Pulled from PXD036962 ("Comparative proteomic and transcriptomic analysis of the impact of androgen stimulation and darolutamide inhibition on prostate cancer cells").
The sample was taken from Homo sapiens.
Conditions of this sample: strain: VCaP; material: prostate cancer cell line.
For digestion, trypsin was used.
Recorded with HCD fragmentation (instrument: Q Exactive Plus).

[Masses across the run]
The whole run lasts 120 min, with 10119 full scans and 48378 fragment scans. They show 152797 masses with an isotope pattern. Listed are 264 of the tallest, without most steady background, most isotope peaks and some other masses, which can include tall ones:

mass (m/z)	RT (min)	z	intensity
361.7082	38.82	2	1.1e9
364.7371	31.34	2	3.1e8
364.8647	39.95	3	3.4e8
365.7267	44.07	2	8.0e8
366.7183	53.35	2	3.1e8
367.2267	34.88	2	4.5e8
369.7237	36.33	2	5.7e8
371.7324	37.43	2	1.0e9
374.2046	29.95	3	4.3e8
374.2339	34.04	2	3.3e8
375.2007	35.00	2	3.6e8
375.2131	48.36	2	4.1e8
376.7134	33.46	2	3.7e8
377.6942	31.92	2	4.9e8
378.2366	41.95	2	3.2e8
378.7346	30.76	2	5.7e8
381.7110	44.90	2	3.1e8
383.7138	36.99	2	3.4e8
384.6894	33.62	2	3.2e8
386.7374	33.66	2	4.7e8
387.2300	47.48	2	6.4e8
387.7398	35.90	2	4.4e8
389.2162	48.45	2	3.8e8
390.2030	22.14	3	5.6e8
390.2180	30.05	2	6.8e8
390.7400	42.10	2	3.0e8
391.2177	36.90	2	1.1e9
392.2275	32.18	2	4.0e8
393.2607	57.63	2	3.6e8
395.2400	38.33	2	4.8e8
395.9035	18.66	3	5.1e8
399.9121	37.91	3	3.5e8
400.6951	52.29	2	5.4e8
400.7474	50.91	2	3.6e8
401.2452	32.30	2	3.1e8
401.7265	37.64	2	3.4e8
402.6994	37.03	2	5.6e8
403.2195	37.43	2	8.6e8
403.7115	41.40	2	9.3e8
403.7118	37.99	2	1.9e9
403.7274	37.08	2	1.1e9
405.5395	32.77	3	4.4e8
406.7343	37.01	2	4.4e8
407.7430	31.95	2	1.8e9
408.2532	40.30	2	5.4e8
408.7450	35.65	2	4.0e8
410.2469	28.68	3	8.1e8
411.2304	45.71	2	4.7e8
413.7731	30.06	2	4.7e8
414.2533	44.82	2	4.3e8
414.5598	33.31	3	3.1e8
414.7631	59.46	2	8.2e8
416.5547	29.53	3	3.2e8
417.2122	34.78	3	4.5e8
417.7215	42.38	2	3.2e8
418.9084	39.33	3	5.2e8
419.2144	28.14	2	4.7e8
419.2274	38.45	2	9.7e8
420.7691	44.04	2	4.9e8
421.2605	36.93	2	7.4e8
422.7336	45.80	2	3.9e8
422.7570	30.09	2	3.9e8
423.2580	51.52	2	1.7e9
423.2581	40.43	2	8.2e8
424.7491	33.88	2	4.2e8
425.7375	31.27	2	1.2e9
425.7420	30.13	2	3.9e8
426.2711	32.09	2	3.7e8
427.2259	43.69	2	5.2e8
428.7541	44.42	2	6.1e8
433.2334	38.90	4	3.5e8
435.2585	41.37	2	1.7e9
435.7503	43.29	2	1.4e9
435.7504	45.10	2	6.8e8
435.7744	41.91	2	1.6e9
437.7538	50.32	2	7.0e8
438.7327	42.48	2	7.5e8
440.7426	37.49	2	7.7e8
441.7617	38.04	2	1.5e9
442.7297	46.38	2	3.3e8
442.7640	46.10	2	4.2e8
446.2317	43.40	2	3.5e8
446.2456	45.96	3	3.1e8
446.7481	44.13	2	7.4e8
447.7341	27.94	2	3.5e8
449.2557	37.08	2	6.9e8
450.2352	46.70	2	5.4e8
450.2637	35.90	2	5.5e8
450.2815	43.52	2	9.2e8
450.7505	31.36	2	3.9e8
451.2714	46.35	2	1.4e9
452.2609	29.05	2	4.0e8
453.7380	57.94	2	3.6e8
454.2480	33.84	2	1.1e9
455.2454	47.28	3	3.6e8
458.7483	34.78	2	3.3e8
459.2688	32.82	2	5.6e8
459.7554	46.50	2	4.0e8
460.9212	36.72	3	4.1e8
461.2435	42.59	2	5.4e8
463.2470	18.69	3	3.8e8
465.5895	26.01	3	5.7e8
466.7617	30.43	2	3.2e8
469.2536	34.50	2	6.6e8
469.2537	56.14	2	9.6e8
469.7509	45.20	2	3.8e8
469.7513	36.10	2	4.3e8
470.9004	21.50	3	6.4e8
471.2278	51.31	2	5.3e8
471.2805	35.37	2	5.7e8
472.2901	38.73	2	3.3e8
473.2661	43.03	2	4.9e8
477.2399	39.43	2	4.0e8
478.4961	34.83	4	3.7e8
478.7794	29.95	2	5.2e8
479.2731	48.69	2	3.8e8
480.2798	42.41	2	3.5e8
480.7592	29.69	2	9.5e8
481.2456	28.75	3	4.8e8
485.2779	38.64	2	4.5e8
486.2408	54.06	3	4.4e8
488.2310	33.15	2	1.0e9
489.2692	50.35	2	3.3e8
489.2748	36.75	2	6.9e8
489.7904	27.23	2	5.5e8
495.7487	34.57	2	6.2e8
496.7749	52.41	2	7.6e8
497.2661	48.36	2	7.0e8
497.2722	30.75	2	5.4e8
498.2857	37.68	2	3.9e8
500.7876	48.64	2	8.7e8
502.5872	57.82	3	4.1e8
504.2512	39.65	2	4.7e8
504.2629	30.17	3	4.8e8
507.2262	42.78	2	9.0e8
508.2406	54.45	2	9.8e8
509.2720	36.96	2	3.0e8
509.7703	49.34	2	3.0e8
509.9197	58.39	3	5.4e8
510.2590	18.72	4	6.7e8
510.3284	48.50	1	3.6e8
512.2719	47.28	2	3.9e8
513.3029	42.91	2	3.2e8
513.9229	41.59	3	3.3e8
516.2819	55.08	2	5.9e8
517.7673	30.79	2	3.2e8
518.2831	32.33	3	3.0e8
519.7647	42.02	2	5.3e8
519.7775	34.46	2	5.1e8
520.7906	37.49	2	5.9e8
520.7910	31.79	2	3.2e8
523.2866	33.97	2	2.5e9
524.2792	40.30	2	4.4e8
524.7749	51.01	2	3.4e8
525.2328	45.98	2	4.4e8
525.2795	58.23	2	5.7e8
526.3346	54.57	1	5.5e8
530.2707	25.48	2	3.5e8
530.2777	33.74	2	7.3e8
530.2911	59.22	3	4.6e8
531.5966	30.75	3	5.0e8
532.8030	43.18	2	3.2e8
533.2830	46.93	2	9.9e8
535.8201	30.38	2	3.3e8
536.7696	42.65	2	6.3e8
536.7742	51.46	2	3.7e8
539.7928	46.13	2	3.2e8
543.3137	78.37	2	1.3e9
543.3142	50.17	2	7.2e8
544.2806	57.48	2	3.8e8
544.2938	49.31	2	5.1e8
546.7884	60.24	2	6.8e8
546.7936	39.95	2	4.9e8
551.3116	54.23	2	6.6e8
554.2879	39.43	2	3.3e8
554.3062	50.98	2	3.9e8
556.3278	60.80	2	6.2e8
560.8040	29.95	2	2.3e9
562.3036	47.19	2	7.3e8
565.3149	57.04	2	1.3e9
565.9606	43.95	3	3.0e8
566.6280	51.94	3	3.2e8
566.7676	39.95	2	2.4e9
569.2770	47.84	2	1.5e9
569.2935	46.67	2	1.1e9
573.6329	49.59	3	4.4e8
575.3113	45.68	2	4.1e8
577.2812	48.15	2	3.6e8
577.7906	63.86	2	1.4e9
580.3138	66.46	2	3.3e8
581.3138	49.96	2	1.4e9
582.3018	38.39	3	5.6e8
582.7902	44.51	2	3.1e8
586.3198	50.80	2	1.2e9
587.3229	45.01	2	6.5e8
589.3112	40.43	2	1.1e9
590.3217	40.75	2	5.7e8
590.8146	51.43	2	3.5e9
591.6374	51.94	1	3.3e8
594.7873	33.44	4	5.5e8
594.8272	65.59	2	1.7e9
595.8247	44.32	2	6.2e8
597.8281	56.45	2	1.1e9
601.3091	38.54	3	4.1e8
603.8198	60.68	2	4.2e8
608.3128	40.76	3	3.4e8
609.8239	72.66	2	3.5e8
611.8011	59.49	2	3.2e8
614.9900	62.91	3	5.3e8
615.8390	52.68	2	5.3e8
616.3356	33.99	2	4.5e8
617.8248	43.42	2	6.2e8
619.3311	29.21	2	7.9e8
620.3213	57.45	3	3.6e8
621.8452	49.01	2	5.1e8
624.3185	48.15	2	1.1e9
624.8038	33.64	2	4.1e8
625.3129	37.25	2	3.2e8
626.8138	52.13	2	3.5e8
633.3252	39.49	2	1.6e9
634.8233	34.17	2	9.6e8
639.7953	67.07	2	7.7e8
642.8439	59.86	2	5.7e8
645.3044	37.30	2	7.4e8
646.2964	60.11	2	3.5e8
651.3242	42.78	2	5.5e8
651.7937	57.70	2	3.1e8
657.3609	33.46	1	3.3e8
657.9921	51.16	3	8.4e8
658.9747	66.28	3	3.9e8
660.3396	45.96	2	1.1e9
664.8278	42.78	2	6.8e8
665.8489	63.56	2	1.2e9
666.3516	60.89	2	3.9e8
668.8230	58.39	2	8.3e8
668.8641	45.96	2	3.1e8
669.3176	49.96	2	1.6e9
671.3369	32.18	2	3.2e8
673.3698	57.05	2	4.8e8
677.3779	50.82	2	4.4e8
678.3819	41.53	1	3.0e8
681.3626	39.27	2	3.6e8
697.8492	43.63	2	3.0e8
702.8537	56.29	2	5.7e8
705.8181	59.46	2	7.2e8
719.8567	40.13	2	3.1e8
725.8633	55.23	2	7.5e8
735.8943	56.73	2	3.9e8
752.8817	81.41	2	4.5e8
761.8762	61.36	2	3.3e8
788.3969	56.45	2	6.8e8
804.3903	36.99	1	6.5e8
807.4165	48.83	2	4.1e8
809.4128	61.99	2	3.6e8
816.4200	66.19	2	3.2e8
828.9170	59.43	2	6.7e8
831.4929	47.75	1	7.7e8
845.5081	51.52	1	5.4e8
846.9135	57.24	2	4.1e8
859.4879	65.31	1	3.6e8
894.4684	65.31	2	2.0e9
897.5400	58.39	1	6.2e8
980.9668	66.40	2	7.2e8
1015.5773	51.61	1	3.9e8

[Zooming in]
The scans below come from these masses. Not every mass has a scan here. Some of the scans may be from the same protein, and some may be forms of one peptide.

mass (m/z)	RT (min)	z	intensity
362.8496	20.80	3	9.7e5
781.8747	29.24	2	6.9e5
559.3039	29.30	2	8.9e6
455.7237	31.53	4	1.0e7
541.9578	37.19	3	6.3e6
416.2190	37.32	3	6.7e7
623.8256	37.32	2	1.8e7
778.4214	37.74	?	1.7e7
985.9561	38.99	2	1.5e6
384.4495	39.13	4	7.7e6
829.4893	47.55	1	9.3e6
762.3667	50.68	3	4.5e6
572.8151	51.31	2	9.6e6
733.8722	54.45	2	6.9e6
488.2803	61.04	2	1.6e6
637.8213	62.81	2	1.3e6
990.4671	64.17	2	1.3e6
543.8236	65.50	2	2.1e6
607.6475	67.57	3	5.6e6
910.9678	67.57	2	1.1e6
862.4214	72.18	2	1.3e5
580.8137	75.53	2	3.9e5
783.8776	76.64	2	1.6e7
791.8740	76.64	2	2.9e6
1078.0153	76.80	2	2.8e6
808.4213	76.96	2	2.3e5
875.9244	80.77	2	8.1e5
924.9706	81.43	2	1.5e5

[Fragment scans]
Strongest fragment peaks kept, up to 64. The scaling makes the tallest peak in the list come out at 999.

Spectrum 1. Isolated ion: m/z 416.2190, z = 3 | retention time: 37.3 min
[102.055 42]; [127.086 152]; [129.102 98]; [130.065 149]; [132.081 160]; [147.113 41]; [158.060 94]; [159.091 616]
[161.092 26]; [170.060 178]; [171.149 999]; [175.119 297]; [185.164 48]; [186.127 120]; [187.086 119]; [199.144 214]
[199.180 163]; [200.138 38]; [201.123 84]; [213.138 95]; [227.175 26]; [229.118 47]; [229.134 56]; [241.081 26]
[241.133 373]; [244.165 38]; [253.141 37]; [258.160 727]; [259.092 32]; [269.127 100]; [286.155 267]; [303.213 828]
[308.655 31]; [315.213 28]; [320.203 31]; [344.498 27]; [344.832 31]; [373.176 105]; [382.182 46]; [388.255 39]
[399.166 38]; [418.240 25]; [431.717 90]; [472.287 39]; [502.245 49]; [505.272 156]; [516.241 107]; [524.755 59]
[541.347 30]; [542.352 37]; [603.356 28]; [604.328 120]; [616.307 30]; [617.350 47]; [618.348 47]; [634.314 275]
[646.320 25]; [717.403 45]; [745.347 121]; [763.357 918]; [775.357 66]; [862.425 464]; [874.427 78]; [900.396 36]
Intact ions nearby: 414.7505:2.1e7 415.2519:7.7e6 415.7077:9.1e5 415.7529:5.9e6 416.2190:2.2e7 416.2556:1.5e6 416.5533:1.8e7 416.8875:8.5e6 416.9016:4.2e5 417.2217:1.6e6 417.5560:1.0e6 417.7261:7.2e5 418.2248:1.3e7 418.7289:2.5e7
Top hit: VVWVEESDKR (confidence 99%)
From: ATP-dependent RNA helicase DDX3X (DDX3X, O00571)
Fragment assignments: a2 (171.15), y6 (763.36), y2 (303.21), internal VW-28 (258.16), W immonium (159.09), y7 (862.43), y1 (175.12), y5 (634.31), internal VW (286.16), b2 (199.14), y4 (505.27), y6-18 (745.35), y8-17^2 (516.24), y6-18^2 (373.18), y7^2 (431.72), internal VE-28 (201.12), y8^2 (524.76), internal VE (229.12), y6^2 (382.18), E immonium (102.06), y4^2 (253.14), internal EE (259.09), y5-18^2 (308.66), y5-18 (616.31), internal EE-18 (241.08), y3 (418.24)

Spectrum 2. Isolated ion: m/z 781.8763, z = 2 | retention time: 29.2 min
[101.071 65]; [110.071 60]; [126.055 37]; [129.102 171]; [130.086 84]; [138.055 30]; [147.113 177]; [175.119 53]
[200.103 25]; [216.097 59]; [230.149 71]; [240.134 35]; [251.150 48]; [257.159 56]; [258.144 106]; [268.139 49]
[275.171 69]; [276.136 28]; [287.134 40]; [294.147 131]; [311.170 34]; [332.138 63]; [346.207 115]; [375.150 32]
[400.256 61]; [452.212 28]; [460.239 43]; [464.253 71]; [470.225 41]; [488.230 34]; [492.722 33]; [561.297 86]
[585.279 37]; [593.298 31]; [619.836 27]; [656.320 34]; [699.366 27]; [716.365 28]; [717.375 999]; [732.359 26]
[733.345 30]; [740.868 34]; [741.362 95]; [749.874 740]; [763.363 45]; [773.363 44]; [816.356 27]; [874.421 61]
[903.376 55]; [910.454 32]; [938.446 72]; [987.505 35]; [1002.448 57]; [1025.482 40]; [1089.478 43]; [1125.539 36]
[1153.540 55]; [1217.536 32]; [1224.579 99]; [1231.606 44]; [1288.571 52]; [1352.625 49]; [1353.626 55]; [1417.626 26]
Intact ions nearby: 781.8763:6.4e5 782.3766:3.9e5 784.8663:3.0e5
Top hit: (fo)-M(ox)RPGVAC(cam)SVSQAQK (confidence 80%)
From: Large ribosomal subunit protein uL6 (RPL9, P32969), if the peptide is right
Fragment assignments: p-64^2 (749.87), y1 (147.11), y1-18 (129.10), y3 (346.21), y2-17 (258.14), b12-64 (1224.58), y5 (561.30), y1-17 (130.09), b9-64 (938.45), y2 (275.17), Q immonium (101.07), b2 (332.14), b9 (1002.45), y2-18 (257.16), b8 (903.38), b13-64 M+1 (1353.63), b11-64 (1153.54), b12 (1288.57), b13-64 (1352.63), b2-64 (268.14), y12 (1231.61), p-17^2 (773.36), b10 (1089.48), internal SQA (287.13), b10-64 (1025.48), b5 (585.28), b6 (656.32), b9-18^2 (492.72), b11 (1217.54)

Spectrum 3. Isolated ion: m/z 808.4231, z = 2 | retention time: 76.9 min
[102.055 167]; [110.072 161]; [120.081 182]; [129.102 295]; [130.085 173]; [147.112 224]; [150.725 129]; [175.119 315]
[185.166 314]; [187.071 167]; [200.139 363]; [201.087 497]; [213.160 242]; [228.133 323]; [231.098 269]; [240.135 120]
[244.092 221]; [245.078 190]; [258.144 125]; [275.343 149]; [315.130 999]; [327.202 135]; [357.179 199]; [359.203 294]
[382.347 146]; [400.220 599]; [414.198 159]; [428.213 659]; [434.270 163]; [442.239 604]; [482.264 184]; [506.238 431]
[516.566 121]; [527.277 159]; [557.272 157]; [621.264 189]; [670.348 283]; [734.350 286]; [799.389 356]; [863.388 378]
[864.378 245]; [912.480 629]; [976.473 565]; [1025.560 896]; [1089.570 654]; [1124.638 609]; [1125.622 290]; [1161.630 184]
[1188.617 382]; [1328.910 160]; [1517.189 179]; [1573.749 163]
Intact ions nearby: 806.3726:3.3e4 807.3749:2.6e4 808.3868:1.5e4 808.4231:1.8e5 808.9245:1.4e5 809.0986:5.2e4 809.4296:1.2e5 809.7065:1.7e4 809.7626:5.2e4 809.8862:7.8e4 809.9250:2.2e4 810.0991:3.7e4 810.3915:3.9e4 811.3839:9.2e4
Top hit: AENIVLLELDM(ox)PSR (confidence 99%)
From: Kinesin-like protein KIF3B (KIF3B, O15066)
Fragment assignments: b3 (315.13), y9-64 (1025.56), b4 (428.21), y8-64 (912.48), y4-64 (442.24), a4 (400.22), y8 (976.47), b2 (201.09), y4 (506.24), y10 (1188.62), y7 (863.39), y7-64 (799.39), y1 (175.12), y3 (359.20), y6 (734.35), y6-64 (670.35), internal ENI (357.18), y5 (621.26), E immonium (102.06), b5 (527.28), internal NIV (327.20)

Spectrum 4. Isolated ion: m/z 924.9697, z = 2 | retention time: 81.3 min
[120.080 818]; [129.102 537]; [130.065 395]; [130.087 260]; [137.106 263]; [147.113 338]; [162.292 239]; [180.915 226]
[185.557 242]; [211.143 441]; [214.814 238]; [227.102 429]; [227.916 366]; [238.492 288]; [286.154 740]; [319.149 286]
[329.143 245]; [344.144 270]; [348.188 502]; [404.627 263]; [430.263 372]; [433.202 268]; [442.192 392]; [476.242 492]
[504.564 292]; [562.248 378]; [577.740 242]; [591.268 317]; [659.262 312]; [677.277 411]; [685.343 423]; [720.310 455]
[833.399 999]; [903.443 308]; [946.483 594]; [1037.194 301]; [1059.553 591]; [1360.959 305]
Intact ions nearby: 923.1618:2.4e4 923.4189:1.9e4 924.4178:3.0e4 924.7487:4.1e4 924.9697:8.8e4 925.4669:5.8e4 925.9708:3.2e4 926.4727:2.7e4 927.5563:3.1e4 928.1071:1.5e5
Top hit: (fo)-KFEEDLLLLEDQNSK (confidence 80%)
From: Myosin-14 (MYH14, Q7Z406), if the peptide is right
Fragment assignments: y7 (833.40), F immonium (120.08), b2-18 (286.15), y8 (946.48), y9 (1059.55), a1 (129.10), y3 (348.19), y4 (476.24), y6 (720.31), b5 (677.28), b4 (562.25), y1 (147.11), y5 (591.27), b5-18 (659.26), b7 (903.44), b3 (433.20), y1-17 (130.09)

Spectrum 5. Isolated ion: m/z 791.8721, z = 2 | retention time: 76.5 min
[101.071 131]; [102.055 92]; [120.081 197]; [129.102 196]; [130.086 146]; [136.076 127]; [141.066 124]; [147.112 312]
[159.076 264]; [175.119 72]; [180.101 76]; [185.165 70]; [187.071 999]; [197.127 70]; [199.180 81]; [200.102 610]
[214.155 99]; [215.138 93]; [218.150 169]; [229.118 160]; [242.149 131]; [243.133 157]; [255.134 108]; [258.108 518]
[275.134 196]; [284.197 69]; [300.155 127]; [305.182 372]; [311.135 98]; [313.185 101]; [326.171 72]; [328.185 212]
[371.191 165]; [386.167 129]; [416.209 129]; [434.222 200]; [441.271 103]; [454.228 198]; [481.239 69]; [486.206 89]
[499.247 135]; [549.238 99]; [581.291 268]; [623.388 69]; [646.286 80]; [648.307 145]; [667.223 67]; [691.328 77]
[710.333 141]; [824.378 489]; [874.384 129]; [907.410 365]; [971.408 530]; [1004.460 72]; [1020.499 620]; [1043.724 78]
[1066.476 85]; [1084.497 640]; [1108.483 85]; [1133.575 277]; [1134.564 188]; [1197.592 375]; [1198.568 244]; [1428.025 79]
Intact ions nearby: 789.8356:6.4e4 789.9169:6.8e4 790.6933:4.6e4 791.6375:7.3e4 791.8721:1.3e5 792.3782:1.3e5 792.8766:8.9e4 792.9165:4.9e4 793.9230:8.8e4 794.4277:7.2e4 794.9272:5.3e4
Top hit: GEAQLLM(ox)NEFESAK (confidence 99%)
From: Peptidyl-prolyl cis-trans isomerase FKBP5 (FKBP5, Q13451)
Fragment assignments: b2 (187.07), y9 (1084.50), y9-64 (1020.50), internal AQ (200.10), y8 (971.41), b3 (258.11), y7 (824.38), y10 (1197.59), y3 (305.18), y8-64 (907.41), y1 (147.11), y10-64 (1133.58), y5 (581.29), a2 (159.08), y4 (434.22), F immonium (120.08), y1-18 (129.10), y2 (218.15), y1-17 (130.09), y6 (710.33), b5 (499.25), Q immonium (101.07), internal QL (242.15), b4 (386.17), y4-18 (416.21), internal AQL (313.19), internal QL-28 (214.16), E immonium (102.06), y8^2 (486.21), y9-18 (1066.48), b5-18 (481.24)

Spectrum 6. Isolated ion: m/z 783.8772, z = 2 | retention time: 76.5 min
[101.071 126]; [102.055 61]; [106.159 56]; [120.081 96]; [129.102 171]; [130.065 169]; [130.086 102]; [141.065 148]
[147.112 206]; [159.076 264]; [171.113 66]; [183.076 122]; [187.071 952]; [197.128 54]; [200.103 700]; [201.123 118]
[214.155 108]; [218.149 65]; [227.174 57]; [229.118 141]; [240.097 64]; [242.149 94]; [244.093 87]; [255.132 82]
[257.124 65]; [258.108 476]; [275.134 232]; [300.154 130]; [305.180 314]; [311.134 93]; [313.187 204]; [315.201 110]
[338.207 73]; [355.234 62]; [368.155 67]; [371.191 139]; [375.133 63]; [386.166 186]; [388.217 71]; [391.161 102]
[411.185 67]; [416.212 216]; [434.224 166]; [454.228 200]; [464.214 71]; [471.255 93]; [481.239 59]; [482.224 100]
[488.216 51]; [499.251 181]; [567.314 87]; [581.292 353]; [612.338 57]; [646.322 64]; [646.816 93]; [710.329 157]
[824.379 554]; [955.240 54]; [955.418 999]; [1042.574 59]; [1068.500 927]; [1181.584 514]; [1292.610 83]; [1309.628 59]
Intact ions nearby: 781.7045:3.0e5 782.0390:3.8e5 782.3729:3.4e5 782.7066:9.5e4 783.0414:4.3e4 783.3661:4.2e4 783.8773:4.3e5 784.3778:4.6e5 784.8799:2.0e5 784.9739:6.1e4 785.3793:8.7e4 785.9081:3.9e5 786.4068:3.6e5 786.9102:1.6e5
Against scan 5, the neutral mass is about 15.99 Da lighter. Shared peaks include that scan's b5, y1, y2, y3, y4, y5, y6 and y7. Moved by the same mass: scan 5's y8 to 955.42, y9 to 1068.50, y10 to 1181.58.
Top hit: GEAQLLMNEFESAK (confidence 99%)
From: Peptidyl-prolyl cis-trans isomerase FKBP5 (FKBP5, Q13451)
Fragment assignments: y8 (955.42), b2 (187.07), y9 (1068.50), internal AQ (200.10), y7 (824.38), y10 (1181.58), b3 (258.11), y5 (581.29), y3 (305.18), a2 (159.08), y4-18 (416.21), y1 (147.11), internal AQL (313.19), b4 (386.17), b5 (499.25), y1-18 (129.10), y4 (434.22), y6 (710.33), Q immonium (101.07), y2-17 (201.12), internal QL-28 (214.16), y1-17 (130.09), internal NEF (391.16), b5-17 (482.22), F immonium (120.08), internal QL (242.15), a5 (471.26), y11-17^2 (646.82), internal NE (244.09), y11-17 (1292.61), b4-18 (368.16), y2 (218.15), b3-18 (240.10), y11-18^2 (646.32), internal MNE (375.13), internal QLL (355.23), E immonium (102.06), b5-18 (481.24), b6 (612.34), internal LL (227.17), internal LMNE (488.22)

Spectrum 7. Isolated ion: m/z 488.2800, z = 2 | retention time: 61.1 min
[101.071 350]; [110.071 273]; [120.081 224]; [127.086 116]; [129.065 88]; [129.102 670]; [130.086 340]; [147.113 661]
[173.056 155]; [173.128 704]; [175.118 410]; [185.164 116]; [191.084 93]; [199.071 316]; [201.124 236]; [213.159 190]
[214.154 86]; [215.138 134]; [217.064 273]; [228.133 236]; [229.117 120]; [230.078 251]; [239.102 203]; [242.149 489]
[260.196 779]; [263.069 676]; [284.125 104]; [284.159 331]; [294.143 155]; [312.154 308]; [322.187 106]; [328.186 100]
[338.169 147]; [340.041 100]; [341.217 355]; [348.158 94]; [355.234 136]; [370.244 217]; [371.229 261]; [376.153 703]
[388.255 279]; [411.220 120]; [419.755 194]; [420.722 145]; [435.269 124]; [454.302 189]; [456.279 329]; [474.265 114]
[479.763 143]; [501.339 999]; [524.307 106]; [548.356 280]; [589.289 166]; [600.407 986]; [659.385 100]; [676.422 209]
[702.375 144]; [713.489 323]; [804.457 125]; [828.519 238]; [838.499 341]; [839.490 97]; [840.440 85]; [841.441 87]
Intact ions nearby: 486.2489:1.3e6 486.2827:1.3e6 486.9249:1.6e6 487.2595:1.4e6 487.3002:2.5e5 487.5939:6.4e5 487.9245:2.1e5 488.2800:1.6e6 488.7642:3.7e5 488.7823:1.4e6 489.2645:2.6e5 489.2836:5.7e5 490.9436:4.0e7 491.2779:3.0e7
Top hit: M(ox)DLVLQLK (confidence 99%)
From: Inositol 1,4,5-trisphosphate-gated calcium channel ITPR3 (ITPR3, Q14573) (or a close relative)
Fragment assignments: y4 (501.34), y5 (600.41), y2 (260.20), b3 (376.15), b2 (263.07), y1-18 (129.10), y1 (147.11), internal VLQ (341.22), Q immonium (101.07), y1-17 (130.09), p-64^2 (456.28), y6 (713.49), b2-64 (199.07), b3-64 (312.15), y3 (388.26), y3-17 (371.23), y7 (828.52), y3-18 (370.24), internal LVLQ (454.30), p-17^2 (479.76), internal LQL (355.23), b4-64 (411.22), b5-64 (524.31), internal DLV (328.19), a3 (348.16)

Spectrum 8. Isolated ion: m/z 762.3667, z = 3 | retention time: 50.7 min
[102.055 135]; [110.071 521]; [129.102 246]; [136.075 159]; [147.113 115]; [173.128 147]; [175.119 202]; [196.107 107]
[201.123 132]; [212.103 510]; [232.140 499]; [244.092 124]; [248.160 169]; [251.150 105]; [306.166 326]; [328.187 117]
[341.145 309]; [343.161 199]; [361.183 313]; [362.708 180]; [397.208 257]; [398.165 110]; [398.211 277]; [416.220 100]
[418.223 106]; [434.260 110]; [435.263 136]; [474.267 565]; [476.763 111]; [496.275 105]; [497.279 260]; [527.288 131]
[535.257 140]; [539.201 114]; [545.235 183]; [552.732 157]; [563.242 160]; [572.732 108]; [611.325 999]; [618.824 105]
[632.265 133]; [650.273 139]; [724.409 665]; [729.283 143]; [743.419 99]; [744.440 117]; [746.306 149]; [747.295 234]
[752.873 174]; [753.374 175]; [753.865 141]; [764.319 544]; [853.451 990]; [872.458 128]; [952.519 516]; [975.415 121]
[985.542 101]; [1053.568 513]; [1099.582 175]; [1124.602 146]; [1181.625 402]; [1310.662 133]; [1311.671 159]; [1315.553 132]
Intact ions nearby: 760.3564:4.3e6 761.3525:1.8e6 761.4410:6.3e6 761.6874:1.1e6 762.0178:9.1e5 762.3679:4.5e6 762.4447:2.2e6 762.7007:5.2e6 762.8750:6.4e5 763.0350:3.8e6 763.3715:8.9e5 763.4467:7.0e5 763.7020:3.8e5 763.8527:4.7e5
Top hit: (fo)-KGEGYSNPNEGATVEIHLEGR (confidence 90%)
From: Peptidyl-prolyl cis-trans isomerase FKBP5 (FKBP5, Q13451)
Fragment assignments: y5 (611.33), y7 (853.45), y6 (724.41), y4 (474.27), b7 (764.32), H immonium (110.07), y8 (952.52), y9 (1053.57), internal NP (212.10), y2 (232.14), y11 (1181.63), y5^2 (306.17), y3 (361.18), internal PNE (341.15), a1 (129.10), b7-17 (747.30), y1 (175.12), b3 (343.16), b5-18 (545.24), y6^2 (362.71), y14-17^2 M+1 (753.37), y14-17^2 (752.87), b5 (563.24), y12 M+1 (1311.67), Y immonium (136.08), b10^2 (552.73), b7-18 (746.31), internal TV-28 (173.13), y10 (1124.60), b6 (650.27), E immonium (102.06), b6-18 (632.27), y12 (1310.66), b13-18 (1315.55), internal TV (201.12), y9^2 (527.29), internal NE (244.09), b9 (975.42), y8^2 (476.76), internal PNEG (398.17), b11-17^2 (572.73), b2-18 (196.11), y7-18^2 (418.22), internal IH (251.15)

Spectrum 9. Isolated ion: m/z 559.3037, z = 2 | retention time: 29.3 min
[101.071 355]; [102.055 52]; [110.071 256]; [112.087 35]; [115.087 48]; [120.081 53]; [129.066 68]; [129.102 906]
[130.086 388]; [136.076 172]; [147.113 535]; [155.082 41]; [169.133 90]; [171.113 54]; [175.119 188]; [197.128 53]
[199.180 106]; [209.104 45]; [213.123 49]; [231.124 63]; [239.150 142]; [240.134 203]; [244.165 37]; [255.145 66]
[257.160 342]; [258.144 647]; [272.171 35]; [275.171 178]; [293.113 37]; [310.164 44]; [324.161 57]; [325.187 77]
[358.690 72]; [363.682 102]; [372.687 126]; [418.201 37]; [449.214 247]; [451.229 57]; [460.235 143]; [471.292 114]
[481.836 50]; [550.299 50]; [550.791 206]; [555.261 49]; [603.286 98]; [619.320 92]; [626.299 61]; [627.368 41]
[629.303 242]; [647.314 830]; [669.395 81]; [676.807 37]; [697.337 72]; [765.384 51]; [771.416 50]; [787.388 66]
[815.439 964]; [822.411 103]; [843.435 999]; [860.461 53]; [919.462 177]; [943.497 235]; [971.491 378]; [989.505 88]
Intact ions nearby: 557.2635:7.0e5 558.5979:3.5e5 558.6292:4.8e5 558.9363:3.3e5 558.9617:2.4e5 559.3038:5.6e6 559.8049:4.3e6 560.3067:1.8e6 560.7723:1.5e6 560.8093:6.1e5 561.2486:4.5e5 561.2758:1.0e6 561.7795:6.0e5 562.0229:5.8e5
Top hit: (fo)-YTRPTPVQK (confidence 75%); alternatively YT(fo)RPTPVQK (confidence 5%)
The fragments leave the site open.
From: ATP-dependent RNA helicase DDX3X (DDX3X, O00571) (or a close relative)
Fragment assignments, taking the likeliest candidate: b7 (843.44), a7 (815.44), y1-18 (129.10), b5 (647.31), y2-17 (258.14), y1 (147.11), y1-17 (130.09), b8 (971.49), Q immonium (101.07), y2-18 (257.16), b3 (449.21), b5-18 (629.30), a8 (943.50), p-17^2 (550.79), y2 (275.17), Y immonium (136.08), b6^2 (372.69), y4 (471.29), b6-18^2 (363.68), a5 (619.32), internal PV-28 (169.13), y6 (669.40), internal PVQ (325.19), b5^2 (324.16), internal PV (197.13), p-18^2 (550.30), b2 (293.11), R-17 immonium (112.09)

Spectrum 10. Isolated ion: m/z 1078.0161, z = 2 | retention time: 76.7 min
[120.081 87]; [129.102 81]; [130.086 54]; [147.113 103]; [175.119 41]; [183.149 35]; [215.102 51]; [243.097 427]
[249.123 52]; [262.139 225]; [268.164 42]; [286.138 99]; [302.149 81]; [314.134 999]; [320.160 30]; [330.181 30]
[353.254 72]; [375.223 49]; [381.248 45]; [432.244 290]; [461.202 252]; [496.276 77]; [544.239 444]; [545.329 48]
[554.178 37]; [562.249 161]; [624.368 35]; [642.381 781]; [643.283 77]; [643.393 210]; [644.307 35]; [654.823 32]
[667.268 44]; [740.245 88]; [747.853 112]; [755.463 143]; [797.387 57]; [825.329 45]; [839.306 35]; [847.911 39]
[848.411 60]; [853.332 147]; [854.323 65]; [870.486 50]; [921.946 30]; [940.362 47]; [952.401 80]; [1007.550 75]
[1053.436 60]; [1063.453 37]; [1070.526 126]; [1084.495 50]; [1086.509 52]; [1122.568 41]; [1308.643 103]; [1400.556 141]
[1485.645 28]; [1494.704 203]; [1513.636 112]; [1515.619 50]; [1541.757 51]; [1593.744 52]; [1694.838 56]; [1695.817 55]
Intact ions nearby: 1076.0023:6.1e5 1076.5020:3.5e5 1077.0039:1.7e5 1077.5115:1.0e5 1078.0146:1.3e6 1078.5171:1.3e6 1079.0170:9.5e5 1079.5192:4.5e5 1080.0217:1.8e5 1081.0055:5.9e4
Top hit: (fo)-DVAFTVGEGEDHDIPIGIDK (confidence 90%)
From: Peptidyl-prolyl cis-trans isomerase FKBP5 (FKBP5, Q13451)
Fragment assignments: b3 (314.13), y6 (642.38), b5-18 (544.24), b2 (243.10), y4 (432.24), b4 (461.20), y2 (262.14), y14 (1494.70), b5 (562.25), y7 (755.46), b13 (1400.56), b14 (1513.64), y14^2 (747.85), y12 (1308.64), y1 (147.11), a3 (286.14), F immonium (120.08), y1-18 (129.10), internal AFT-18 (302.15), internal PIGID (496.28), y9 (1007.55), y16^2 M+1 (848.41), y15^2 (797.39), y1-17 (130.09), internal FT (249.12), a2 (215.10), y8 (870.49), y3 (375.22), y5 (545.33), internal IPIG (381.25), internal PIG (268.16), y10 (1122.57), y16^2 (847.91), y6-18 (624.37), y12^2 (654.82), internal AFT (320.16), a14 (1485.65)

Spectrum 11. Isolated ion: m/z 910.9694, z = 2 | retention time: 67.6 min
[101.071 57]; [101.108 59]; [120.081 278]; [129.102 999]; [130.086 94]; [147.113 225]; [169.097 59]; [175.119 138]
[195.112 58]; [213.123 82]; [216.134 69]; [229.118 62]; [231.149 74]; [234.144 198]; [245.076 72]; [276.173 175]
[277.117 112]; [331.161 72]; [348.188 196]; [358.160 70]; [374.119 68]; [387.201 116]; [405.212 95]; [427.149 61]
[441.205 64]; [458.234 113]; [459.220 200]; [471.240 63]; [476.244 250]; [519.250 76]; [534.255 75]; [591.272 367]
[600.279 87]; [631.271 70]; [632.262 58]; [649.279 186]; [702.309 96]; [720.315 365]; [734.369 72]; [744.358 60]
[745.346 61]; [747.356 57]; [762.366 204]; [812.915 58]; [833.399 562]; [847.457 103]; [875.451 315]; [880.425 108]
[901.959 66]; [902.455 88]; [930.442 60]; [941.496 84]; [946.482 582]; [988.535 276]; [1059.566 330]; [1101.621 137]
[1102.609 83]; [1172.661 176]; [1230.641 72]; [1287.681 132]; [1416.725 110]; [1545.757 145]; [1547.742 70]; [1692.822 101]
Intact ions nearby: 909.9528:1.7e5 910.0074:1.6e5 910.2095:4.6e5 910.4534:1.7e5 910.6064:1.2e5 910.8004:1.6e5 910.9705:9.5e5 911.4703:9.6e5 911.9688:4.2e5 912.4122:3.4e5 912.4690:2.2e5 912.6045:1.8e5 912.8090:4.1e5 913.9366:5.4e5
Top hit: KFEEDLLLLEDQNSK (confidence 99%)
From: Myosin-14 (MYH14, Q7Z406)
Fragment assignments: y1-18 (129.10), y8 (946.48), y7 (833.40), y5 (591.27), y6 (720.32), y9 (1059.57), b7 (875.45), F immonium (120.08), b8 (988.54), y4 (476.24), y1 (147.11), b6 (762.37), y4-17 (459.22), y2 (234.14), y3 (348.19), b5 (649.28), y10 (1172.66), b2 (276.17), y13 (1545.76), b9 (1101.62), y11 (1287.68), b3-18 (387.20), y4-18 (458.23), internal FE (277.12), y12 (1416.73), a7 (847.46), y14 (1692.82), y6-18 (702.31), b3 (405.21), y1-17 (130.09), p-17^2 (902.46), b4 (534.26), a6 (734.37), y3-17 (331.16), internal ED (245.08), b5-18 (631.27), internal EDL (358.16), y2-18 (216.13), internal EED (374.12), p-18^2 (901.96), internal DL (229.12), b6-17 (745.35), b6-18 (744.36), a1 (101.11), b5-17 (632.26), Q immonium (101.07)

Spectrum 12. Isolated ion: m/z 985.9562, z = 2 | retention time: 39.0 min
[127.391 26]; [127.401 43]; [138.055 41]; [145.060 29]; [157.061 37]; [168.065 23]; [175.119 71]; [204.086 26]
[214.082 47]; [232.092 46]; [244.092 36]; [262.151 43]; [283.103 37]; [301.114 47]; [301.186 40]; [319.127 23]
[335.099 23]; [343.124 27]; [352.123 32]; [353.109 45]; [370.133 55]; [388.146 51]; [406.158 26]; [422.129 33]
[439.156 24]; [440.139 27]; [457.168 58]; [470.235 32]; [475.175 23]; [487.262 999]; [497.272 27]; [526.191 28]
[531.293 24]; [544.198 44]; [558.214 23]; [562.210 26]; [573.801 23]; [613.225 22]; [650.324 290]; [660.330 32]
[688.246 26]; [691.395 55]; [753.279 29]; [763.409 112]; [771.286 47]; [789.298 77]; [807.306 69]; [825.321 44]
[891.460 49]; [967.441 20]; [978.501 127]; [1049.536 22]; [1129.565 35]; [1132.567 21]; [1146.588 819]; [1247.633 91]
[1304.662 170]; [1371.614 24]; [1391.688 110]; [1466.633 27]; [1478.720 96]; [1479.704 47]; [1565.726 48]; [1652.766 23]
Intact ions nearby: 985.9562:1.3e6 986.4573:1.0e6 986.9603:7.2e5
Top hit: SGSSSSSSGTPASQLYPQSR (confidence 99%)
From: Kinesin-like protein KIF3B (KIF3B, O15066)
Fragment assignments: y4 (487.26), y10 (1146.59), y5 (650.32), y12 (1304.66), y8 (978.50), y6 (763.41), y13 (1391.69), y14 (1478.72), y11 (1247.63), y1 (175.12), b10-18 (807.31), b5-18 (388.15), y7 (891.46), b3-18 (214.08), b4-18 (301.11), b3 (232.09), b10 (825.32), y2 (262.15), y10-17 (1129.57), y4-17 (470.24), internal PASQLY (660.33), b2 (145.06), internal PASQL (497.27), b16-18 (1466.63), b7-18 (562.21), b5 (406.16), b6-18 (475.18), b4 (319.13), y10^2 (573.80), y9 (1049.54)

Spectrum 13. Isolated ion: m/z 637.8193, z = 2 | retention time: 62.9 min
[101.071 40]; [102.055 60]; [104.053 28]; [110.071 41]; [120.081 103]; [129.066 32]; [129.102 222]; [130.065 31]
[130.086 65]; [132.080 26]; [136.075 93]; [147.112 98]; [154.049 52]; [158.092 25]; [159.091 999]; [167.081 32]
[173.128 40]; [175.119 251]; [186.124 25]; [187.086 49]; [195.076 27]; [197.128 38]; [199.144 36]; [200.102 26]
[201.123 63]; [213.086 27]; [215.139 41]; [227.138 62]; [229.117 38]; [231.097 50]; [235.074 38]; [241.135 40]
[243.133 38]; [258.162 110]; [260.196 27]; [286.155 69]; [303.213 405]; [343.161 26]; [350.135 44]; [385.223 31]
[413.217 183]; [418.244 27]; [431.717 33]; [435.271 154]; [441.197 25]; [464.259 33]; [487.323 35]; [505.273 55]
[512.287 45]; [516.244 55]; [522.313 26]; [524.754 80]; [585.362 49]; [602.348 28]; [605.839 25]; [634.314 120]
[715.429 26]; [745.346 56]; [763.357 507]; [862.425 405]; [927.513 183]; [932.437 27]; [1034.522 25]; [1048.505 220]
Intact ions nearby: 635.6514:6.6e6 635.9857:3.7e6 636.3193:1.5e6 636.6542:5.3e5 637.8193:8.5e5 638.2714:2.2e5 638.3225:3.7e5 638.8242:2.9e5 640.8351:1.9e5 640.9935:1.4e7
Compared with scan 1, the neutral mass is about 27.99 Da heavier. Shared peaks include that scan's y2, y3, y4, y5, y6, y7, y7^2 and y8^2. Shifted by that mass: scan 1's b2 to 227.14.
Top hit: (fo)-VVWVEESDKR (confidence 85%)
From: ATP-dependent RNA helicase DDX3X (DDX3X, O00571)
Fragment assignments: W immonium (159.09), y6 (763.36), y2 (303.21), y7 (862.43), y1 (175.12), y8 (1048.51), b3 (413.22), y5 (634.31), internal VW-28 (258.16), y8^2 (524.75), internal VW (286.16), internal VE-28 (201.12), b2 (227.14), E immonium (102.06), y6-18 (745.35), y8-17^2 (516.24), y4 (505.27), b4 (512.29), internal VE (229.12), a2 (199.14), y7^2 (431.72), a3 (385.22), y3 (418.24), y1-17 (158.09)

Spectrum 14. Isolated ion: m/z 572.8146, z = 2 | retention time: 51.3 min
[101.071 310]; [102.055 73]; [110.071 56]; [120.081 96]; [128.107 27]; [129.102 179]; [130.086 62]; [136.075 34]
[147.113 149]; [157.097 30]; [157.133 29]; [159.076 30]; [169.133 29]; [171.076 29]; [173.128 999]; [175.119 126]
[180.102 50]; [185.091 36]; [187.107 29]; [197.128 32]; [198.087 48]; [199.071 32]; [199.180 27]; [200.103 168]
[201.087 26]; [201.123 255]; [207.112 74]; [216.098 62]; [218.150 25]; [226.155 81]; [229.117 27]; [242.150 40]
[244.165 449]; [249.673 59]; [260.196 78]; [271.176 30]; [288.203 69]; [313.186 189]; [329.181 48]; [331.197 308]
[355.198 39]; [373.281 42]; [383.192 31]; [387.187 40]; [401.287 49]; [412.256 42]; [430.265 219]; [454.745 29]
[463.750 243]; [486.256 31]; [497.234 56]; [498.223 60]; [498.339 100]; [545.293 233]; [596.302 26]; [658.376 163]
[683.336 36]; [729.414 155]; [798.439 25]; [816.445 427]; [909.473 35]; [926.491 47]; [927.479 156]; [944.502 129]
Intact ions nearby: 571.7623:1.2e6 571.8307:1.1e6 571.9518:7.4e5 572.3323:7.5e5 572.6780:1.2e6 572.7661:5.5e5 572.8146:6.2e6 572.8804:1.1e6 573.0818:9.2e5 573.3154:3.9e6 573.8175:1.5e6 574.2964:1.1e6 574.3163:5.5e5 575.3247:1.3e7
Top hit: SLQSALDVSPK (confidence 99%)
From: Serine/threonine-protein kinase VRK3 (VRK3, Q8IV63)
Fragment assignments: a2 (173.13), y2 (244.17), y8 (816.45), Q immonium (101.07), y3 (331.20), b2 (201.12), y9-18^2 (463.75), y5 (545.29), y4 (430.27), y3-18 (313.19), y1-18 (129.10), y6 (658.38), y9-17 (927.48), y7 (729.41), y1 (147.11), y9 (944.50), y2-18 (226.16), internal QS (216.10), y1-17 (130.09), b3 (329.18), internal QS-18 (198.09), y9-18 (926.49), y4-18 (412.26), internal SALD (387.19), internal LQ (242.15), internal SP (185.09), internal SP-28 (157.10), internal SA (159.08), internal VS (187.11), internal LD (229.12), y8-18 (798.44)

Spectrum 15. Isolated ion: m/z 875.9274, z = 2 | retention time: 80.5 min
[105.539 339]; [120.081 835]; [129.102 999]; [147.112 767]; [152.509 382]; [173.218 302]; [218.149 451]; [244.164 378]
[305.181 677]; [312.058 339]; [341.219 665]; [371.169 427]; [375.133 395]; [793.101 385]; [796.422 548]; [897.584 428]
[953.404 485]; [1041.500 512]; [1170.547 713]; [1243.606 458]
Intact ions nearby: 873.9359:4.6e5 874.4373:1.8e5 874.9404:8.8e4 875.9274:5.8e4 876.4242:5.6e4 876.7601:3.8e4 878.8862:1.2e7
Compared with scan 6, the neutral mass is about 184.10 Da heavier. The peaks in common include scan 6's y1, y2 and y3. Shifted by that mass: scan 6's b2 to 371.17 (b3 here), b6 to 796.42 (b7 here).
Top hit: (fo)-RGEAQLLMNEFESAK (confidence 85%)
From: Peptidyl-prolyl cis-trans isomerase FKBP5 (FKBP5, Q13451)
Fragment assignments: y1-18 (129.10), F immonium (120.08), y1 (147.11), b10 (1170.55), y3 (305.18), b7 (796.42), b9 (1041.50), y2 (218.15), b3 (371.17), internal MNE (375.13)

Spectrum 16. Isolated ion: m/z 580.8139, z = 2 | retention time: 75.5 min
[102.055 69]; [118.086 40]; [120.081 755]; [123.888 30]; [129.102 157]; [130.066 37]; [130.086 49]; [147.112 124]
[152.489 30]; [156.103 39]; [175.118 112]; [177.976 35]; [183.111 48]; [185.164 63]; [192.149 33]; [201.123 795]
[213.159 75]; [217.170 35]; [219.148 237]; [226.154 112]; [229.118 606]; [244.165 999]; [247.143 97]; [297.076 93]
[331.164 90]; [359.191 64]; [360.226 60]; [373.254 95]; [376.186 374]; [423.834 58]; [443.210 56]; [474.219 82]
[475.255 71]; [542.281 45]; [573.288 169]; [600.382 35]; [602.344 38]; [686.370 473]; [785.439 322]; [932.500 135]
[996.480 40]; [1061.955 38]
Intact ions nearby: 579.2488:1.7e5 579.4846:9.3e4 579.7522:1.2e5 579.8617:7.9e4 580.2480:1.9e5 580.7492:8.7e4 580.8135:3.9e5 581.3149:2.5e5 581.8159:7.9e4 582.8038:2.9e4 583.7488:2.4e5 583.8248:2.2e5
Top hit: DLFVIVDDPK (confidence 99%)
From: Sorting nexin-30 (SNX30, Q5VWJ9)
Fragment assignments: y2 (244.17), a2 (201.12), F immonium (120.08), b2 (229.12), y6 (686.37), b3 (376.19), y7 (785.44), internal FV-28 (219.15), y5 (573.29), y1-18 (129.10), y8 (932.50), y1 (147.11), y2-18 (226.15), internal FV (247.14), y4 (474.22), internal VI (213.16), b4 (475.26), y3 (359.19), internal VI-28 (185.16), internal LFV (360.23), internal IVDD (443.21), y1-17 (130.09)

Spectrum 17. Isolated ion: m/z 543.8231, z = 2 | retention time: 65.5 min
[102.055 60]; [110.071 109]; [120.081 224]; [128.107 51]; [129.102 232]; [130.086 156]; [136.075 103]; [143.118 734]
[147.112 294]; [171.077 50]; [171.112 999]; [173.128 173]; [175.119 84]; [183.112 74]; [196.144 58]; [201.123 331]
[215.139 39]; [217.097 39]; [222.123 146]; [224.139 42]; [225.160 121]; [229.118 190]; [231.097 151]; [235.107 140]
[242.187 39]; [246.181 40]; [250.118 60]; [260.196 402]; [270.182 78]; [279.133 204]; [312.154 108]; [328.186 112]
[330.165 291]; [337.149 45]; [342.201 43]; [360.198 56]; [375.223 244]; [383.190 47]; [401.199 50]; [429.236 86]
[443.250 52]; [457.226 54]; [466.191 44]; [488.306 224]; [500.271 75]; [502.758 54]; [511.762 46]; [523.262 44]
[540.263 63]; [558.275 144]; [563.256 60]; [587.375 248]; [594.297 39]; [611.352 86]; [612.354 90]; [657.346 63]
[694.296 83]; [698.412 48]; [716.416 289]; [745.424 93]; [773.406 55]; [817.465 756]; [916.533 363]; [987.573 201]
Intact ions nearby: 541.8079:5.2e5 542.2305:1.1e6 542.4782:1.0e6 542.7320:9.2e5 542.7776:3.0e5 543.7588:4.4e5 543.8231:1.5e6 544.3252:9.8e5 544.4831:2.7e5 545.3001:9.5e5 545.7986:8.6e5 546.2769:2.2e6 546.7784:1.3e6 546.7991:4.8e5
Top hit: VAVTEVIDLK (confidence 99%)
From: Protein bicaudal D homolog 1 (BICD1, Q96G01)
Fragment assignments: b2 (171.11), y7 (817.47), a2 (143.12), y2 (260.20), y8 (916.53), internal VT (201.12), y1 (147.11), internal VTE (330.17), y6 (716.42), y5 (587.38), y3 (375.22), y1-18 (129.10), y4 (488.31), y9 (987.57), internal EV (229.12), internal VT-28 (173.13), y1-17 (130.09), internal TE (231.10), internal VID (328.19), internal VTE-18 (312.15), internal VTEV (429.24), b3 (270.18), b5 (500.27), internal VT-18 (183.11), E immonium (102.06), internal EVID (457.23), internal TEVI (443.25), internal AVTE (401.20), y6-18 (698.41), internal EVI (342.20), a3 (242.19)

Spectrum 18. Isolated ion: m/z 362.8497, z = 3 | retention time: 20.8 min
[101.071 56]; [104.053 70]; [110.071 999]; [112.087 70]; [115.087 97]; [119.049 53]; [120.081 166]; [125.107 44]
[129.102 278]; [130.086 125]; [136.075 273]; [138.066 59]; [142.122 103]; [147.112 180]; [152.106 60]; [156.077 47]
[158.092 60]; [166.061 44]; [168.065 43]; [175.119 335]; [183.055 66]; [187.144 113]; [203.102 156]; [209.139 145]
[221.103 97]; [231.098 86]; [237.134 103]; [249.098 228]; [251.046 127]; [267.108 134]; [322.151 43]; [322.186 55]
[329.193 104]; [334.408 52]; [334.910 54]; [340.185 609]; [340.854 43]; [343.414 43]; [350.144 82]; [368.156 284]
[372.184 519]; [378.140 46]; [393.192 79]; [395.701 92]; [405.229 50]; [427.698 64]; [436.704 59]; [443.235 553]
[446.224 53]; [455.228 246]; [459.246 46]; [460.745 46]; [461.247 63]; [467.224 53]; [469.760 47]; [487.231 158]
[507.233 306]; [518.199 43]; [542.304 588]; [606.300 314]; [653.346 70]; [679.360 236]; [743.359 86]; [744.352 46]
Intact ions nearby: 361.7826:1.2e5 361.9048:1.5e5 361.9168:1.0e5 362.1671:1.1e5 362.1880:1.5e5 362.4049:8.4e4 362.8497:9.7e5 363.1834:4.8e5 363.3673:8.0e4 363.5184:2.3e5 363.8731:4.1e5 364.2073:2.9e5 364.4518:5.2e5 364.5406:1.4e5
Top hit: LTEHVNAM(ox)R (confidence 99%)
From: Protein bicaudal D homolog 1 (BICD1, Q96G01)
Fragment assignments: H immonium (110.07), y6-64^2 (340.19), y5-64 (542.30), y4-64 (443.24), y6^2 (372.18), y1 (175.12), y5 (606.30), y4 (507.23), internal TEH (368.16), y8-64^2 (455.23), y6-64 (679.36), y8^2 (487.23), a2 (187.14), y3-64 (329.19), y6 (743.36), internal TEH-18 (350.14), y3 (393.19), R-17 immonium (112.09), M immonium (104.05), y7-18^2 (427.70), y1-17 (158.09), y7^2 (436.70), internal TEHV (467.22), y2 (322.15)

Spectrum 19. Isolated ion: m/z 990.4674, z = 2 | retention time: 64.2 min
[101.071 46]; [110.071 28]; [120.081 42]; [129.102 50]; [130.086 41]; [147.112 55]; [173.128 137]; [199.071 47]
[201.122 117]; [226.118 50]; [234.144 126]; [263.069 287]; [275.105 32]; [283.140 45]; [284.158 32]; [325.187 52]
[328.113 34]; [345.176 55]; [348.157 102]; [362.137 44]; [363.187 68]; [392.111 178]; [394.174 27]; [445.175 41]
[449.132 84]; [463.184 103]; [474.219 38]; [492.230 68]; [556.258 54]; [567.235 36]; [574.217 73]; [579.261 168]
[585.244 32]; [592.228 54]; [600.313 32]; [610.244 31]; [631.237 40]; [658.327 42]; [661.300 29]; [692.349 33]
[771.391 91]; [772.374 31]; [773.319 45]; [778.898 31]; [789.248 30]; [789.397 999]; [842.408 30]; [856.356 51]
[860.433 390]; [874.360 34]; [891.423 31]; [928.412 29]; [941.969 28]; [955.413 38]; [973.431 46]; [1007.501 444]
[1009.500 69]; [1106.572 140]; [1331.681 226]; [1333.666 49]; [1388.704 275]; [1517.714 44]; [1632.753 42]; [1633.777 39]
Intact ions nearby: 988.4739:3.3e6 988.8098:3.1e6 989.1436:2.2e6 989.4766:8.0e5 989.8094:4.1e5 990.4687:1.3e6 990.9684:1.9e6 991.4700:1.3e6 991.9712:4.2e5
Top hit: TVM(ox)DEGPQVFAPLSEESK (confidence 99%)
From: Centromere/kinetochore protein zw10 homolog (ZW10, O43264)
Fragment assignments: y7 (789.40), y9 (1007.50), y8 (860.43), internal M(ox)D (263.07), y13 (1388.70), y12 (1331.68), internal M(ox)DE (392.11), y5 (579.26), y10 (1106.57), a2 (173.13), y2 (234.14), b2 (201.12), b4 (463.18), b3 (348.16), y7-18 (771.39), internal M(ox)DEG (449.13), b5-18 (574.22), y4 (492.23), y3 (363.19), y3-18 (345.18), y1 (147.11), internal PLSEE (556.26), b5 (592.23), internal PQV (325.19), b8-18 (856.36), y1-18 (129.10), internal PQ (226.12), Q immonium (101.07), b9 (973.43), internal GPQ (283.14), internal VM(ox)D (362.14), F immonium (120.08), b4-18 (445.18), y1-17 (130.09), b6-18 (631.24), y4-18 (474.22), b9-18 (955.41), b8 (874.36), y6 (692.35), b3-64 (284.16), y7-17 (772.37)

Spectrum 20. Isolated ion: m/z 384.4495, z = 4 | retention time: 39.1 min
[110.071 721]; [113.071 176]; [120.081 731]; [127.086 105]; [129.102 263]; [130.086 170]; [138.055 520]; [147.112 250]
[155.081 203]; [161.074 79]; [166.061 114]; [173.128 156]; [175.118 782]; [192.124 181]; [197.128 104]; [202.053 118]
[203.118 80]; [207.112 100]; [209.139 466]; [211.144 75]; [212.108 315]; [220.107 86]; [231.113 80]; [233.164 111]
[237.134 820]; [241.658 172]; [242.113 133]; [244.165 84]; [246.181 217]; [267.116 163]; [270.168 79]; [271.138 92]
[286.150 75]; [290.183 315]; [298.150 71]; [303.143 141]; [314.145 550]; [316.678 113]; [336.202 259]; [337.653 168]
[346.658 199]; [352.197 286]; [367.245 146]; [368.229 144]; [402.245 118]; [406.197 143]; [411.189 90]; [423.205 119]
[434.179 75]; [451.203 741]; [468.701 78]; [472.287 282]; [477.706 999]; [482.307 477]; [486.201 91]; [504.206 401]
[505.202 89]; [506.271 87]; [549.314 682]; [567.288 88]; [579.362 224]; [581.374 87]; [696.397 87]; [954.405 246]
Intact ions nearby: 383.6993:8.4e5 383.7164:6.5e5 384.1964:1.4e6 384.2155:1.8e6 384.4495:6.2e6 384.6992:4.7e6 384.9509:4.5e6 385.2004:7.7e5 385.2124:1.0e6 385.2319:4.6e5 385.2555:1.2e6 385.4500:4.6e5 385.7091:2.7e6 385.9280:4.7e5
Top hit: (fo)-ERHPGSFDVVHVK (confidence 75%)
From: Small ribosomal subunit protein eS4, X isoform (RPS4X, P62701) (or a close relative), if the peptide is right
Fragment assignments: b8^2 (477.71), internal VH (237.13), b3 (451.20), F immonium (120.08), H immonium (110.07), b2 (314.15), y4 (482.31), internal VH-28 (209.14), internal PGSFD (504.21), y1-18 (129.10), internal VVH (336.20), y1 (147.11), b8 (954.41), y2 (246.18), internal PG (155.08), b6^2 (346.66), y3^2 (192.12), y4^2 (241.66), y1-17 (130.09), b6-18^2 (337.65), b5^2 (303.14), internal PGS (242.11), a3 (423.21), internal PG-28 (127.09), b7-18^2 (411.19), y5 (581.37), y6 (696.40), b8-18^2 (468.70), a2 (286.15), b3-17 (434.18)

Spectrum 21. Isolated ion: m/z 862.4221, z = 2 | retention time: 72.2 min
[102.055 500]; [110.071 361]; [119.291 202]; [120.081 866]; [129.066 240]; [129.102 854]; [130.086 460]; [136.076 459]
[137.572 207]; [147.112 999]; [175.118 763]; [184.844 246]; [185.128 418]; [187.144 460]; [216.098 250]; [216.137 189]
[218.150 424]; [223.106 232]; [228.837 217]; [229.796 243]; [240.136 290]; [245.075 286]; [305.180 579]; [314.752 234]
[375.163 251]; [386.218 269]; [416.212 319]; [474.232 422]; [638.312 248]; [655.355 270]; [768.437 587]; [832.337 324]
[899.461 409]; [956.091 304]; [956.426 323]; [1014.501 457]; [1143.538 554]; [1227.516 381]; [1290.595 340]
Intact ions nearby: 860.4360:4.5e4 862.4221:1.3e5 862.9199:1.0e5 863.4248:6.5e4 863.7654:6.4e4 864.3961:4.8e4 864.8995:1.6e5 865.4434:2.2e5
Relative to scan 15, this peptide measures about 27.01 Da lighter. The peaks in common include that scan's y1, y2 and y3. Moved by the same mass: scan 15's b9 to 1014.50, b10 to 1143.54.
Top hit: RGEAQLLMN(deam)EFESAK (confidence 99%)
From: Peptidyl-prolyl cis-trans isomerase FKBP5 (FKBP5, Q13451)
Fragment assignments: y1 (147.11), F immonium (120.08), y1-18 (129.10), b7 (768.44), y3 (305.18), b10 (1143.54), E immonium (102.06), y1-17 (130.09), b9 (1014.50), y2 (218.15), b8 (899.46), b11 (1290.60), y4-18 (416.21), internal N(deam)E (245.08), b6 (655.36)

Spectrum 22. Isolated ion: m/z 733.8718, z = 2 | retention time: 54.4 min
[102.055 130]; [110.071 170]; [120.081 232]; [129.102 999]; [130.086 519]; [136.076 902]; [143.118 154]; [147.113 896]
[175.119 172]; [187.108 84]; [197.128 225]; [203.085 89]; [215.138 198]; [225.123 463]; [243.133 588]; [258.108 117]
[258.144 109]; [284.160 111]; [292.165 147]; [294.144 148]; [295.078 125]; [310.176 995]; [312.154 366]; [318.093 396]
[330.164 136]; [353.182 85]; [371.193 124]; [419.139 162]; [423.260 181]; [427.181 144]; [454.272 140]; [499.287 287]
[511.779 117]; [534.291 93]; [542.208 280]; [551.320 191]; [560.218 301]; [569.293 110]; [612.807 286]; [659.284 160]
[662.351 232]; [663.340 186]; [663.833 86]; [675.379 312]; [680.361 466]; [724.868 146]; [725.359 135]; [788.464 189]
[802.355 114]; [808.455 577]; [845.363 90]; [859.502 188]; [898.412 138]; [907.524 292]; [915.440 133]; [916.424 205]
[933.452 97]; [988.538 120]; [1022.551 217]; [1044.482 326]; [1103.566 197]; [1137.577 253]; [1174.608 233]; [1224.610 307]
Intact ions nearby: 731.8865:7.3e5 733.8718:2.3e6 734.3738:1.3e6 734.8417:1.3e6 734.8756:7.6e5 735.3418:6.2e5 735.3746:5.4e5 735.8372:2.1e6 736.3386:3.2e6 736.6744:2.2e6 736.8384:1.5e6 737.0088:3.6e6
Top hit: (fo)-LTSDDVKEQIYK (confidence 90%)
From: Small ribosomal subunit protein uS15 (RPS13, P62277)
Fragment assignments: y1-18 (129.10), y2 (310.18), Y immonium (136.08), y1 (147.11), b2 (243.13), y6 (808.46), y1-17 (130.09), y5 (680.36), b2-18 (225.12), internal SDD (318.09), b3-18 (312.15), b9 (1044.48), y10 (1224.61), b5 (560.22), y7 (907.52), internal KEQI (499.29), y10^2 (612.81), b5-18 (542.21), y9 (1137.58), y5-18 (662.35), y8 (1022.55), b8 (916.42), a2 (215.14), y4 (551.32), y3 (423.26), internal TSDD (419.14), b6 (659.28), y2-18 (292.17), p-18^2 (724.87), b4-18 (427.18), b8-18 (898.41), b3 (330.16), p-17^2 (725.36), E immonium (102.06), internal EQI (371.19), internal EQ (258.11), y8^2 (511.78), y9^2 (569.29), internal KE (258.14), y4-17 (534.29), internal EQI-18 (353.18)

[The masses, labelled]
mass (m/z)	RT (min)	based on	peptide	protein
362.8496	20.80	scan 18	LTEHVNAM(ox)R	BICD1
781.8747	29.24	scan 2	(fo)-M(ox)RPGVAC(cam)SVSQAQK (uncertain)	RPL9, if the peptide is right
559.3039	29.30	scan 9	(fo)-YTRPTPVQK (site uncertain)	DDX3X (or a close relative)
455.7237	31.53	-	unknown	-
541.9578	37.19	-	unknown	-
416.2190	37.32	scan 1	VVWVEESDKR	DDX3X
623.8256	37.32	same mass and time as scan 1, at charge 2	VVWVEESDKR	DDX3X
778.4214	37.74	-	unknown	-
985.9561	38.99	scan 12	SGSSSSSSGTPASQLYPQSR	KIF3B
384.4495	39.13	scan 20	(fo)-ERHPGSFDVVHVK (uncertain)	RPS4X (or a close relative), if the peptide is right
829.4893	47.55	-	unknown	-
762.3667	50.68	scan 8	(fo)-KGEGYSNPNEGATVEIHLEGR	FKBP5
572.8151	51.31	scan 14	SLQSALDVSPK	VRK3
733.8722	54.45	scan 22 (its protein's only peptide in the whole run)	(fo)-LTSDDVKEQIYK	RPS13 (rests on one peptide)
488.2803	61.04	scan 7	M(ox)DLVLQLK	ITPR3 (or a close relative)
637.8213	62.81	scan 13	(fo)-VVWVEESDKR	DDX3X
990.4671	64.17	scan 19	TVM(ox)DEGPQVFAPLSEESK	ZW10
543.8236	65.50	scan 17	VAVTEVIDLK	BICD1
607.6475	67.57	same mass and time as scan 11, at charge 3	KFEEDLLLLEDQNSK	MYH14
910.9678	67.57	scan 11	KFEEDLLLLEDQNSK	MYH14
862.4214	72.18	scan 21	RGEAQLLMN(deam)EFESAK	FKBP5
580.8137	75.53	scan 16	DLFVIVDDPK	SNX30
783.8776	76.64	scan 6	GEAQLLMNEFESAK	FKBP5
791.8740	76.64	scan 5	GEAQLLM(ox)NEFESAK	FKBP5
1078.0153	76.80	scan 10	(fo)-DVAFTVGEGEDHDIPIGIDK	FKBP5
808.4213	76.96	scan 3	AENIVLLELDM(ox)PSR	KIF3B
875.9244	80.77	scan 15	(fo)-RGEAQLLMNEFESAK	FKBP5
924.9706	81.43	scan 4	(fo)-KFEEDLLLLEDQNSK (uncertain)	MYH14, if the peptide is right

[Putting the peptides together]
- Scans 1, 9 and 13: 2 peptides of ATP-dependent RNA helicase DDX3X (DDX3X, O00571). These scans cover residues 200-208 and 419-428 of its 662 residues. 1 of the peptides could also come from a close relative.
- Scans 3 and 12: 2 peptides of Kinesin-like protein KIF3B (KIF3B, O15066). These scans cover residues 657-670 and 723-742 of its 747 residues.
- Scans 5, 6, 8, 10, 15 and 21: 4 peptides of Peptidyl-prolyl cis-trans isomerase FKBP5 (FKBP5, Q13451). These scans cover residues 155-175, 185-204 and 357-371 of its 457 residues.
- Scans 17 and 18: 2 peptides of Protein bicaudal D homolog 1 (BICD1, Q96G01). These scans cover residues 371-379 and 422-431 of its 975 residues.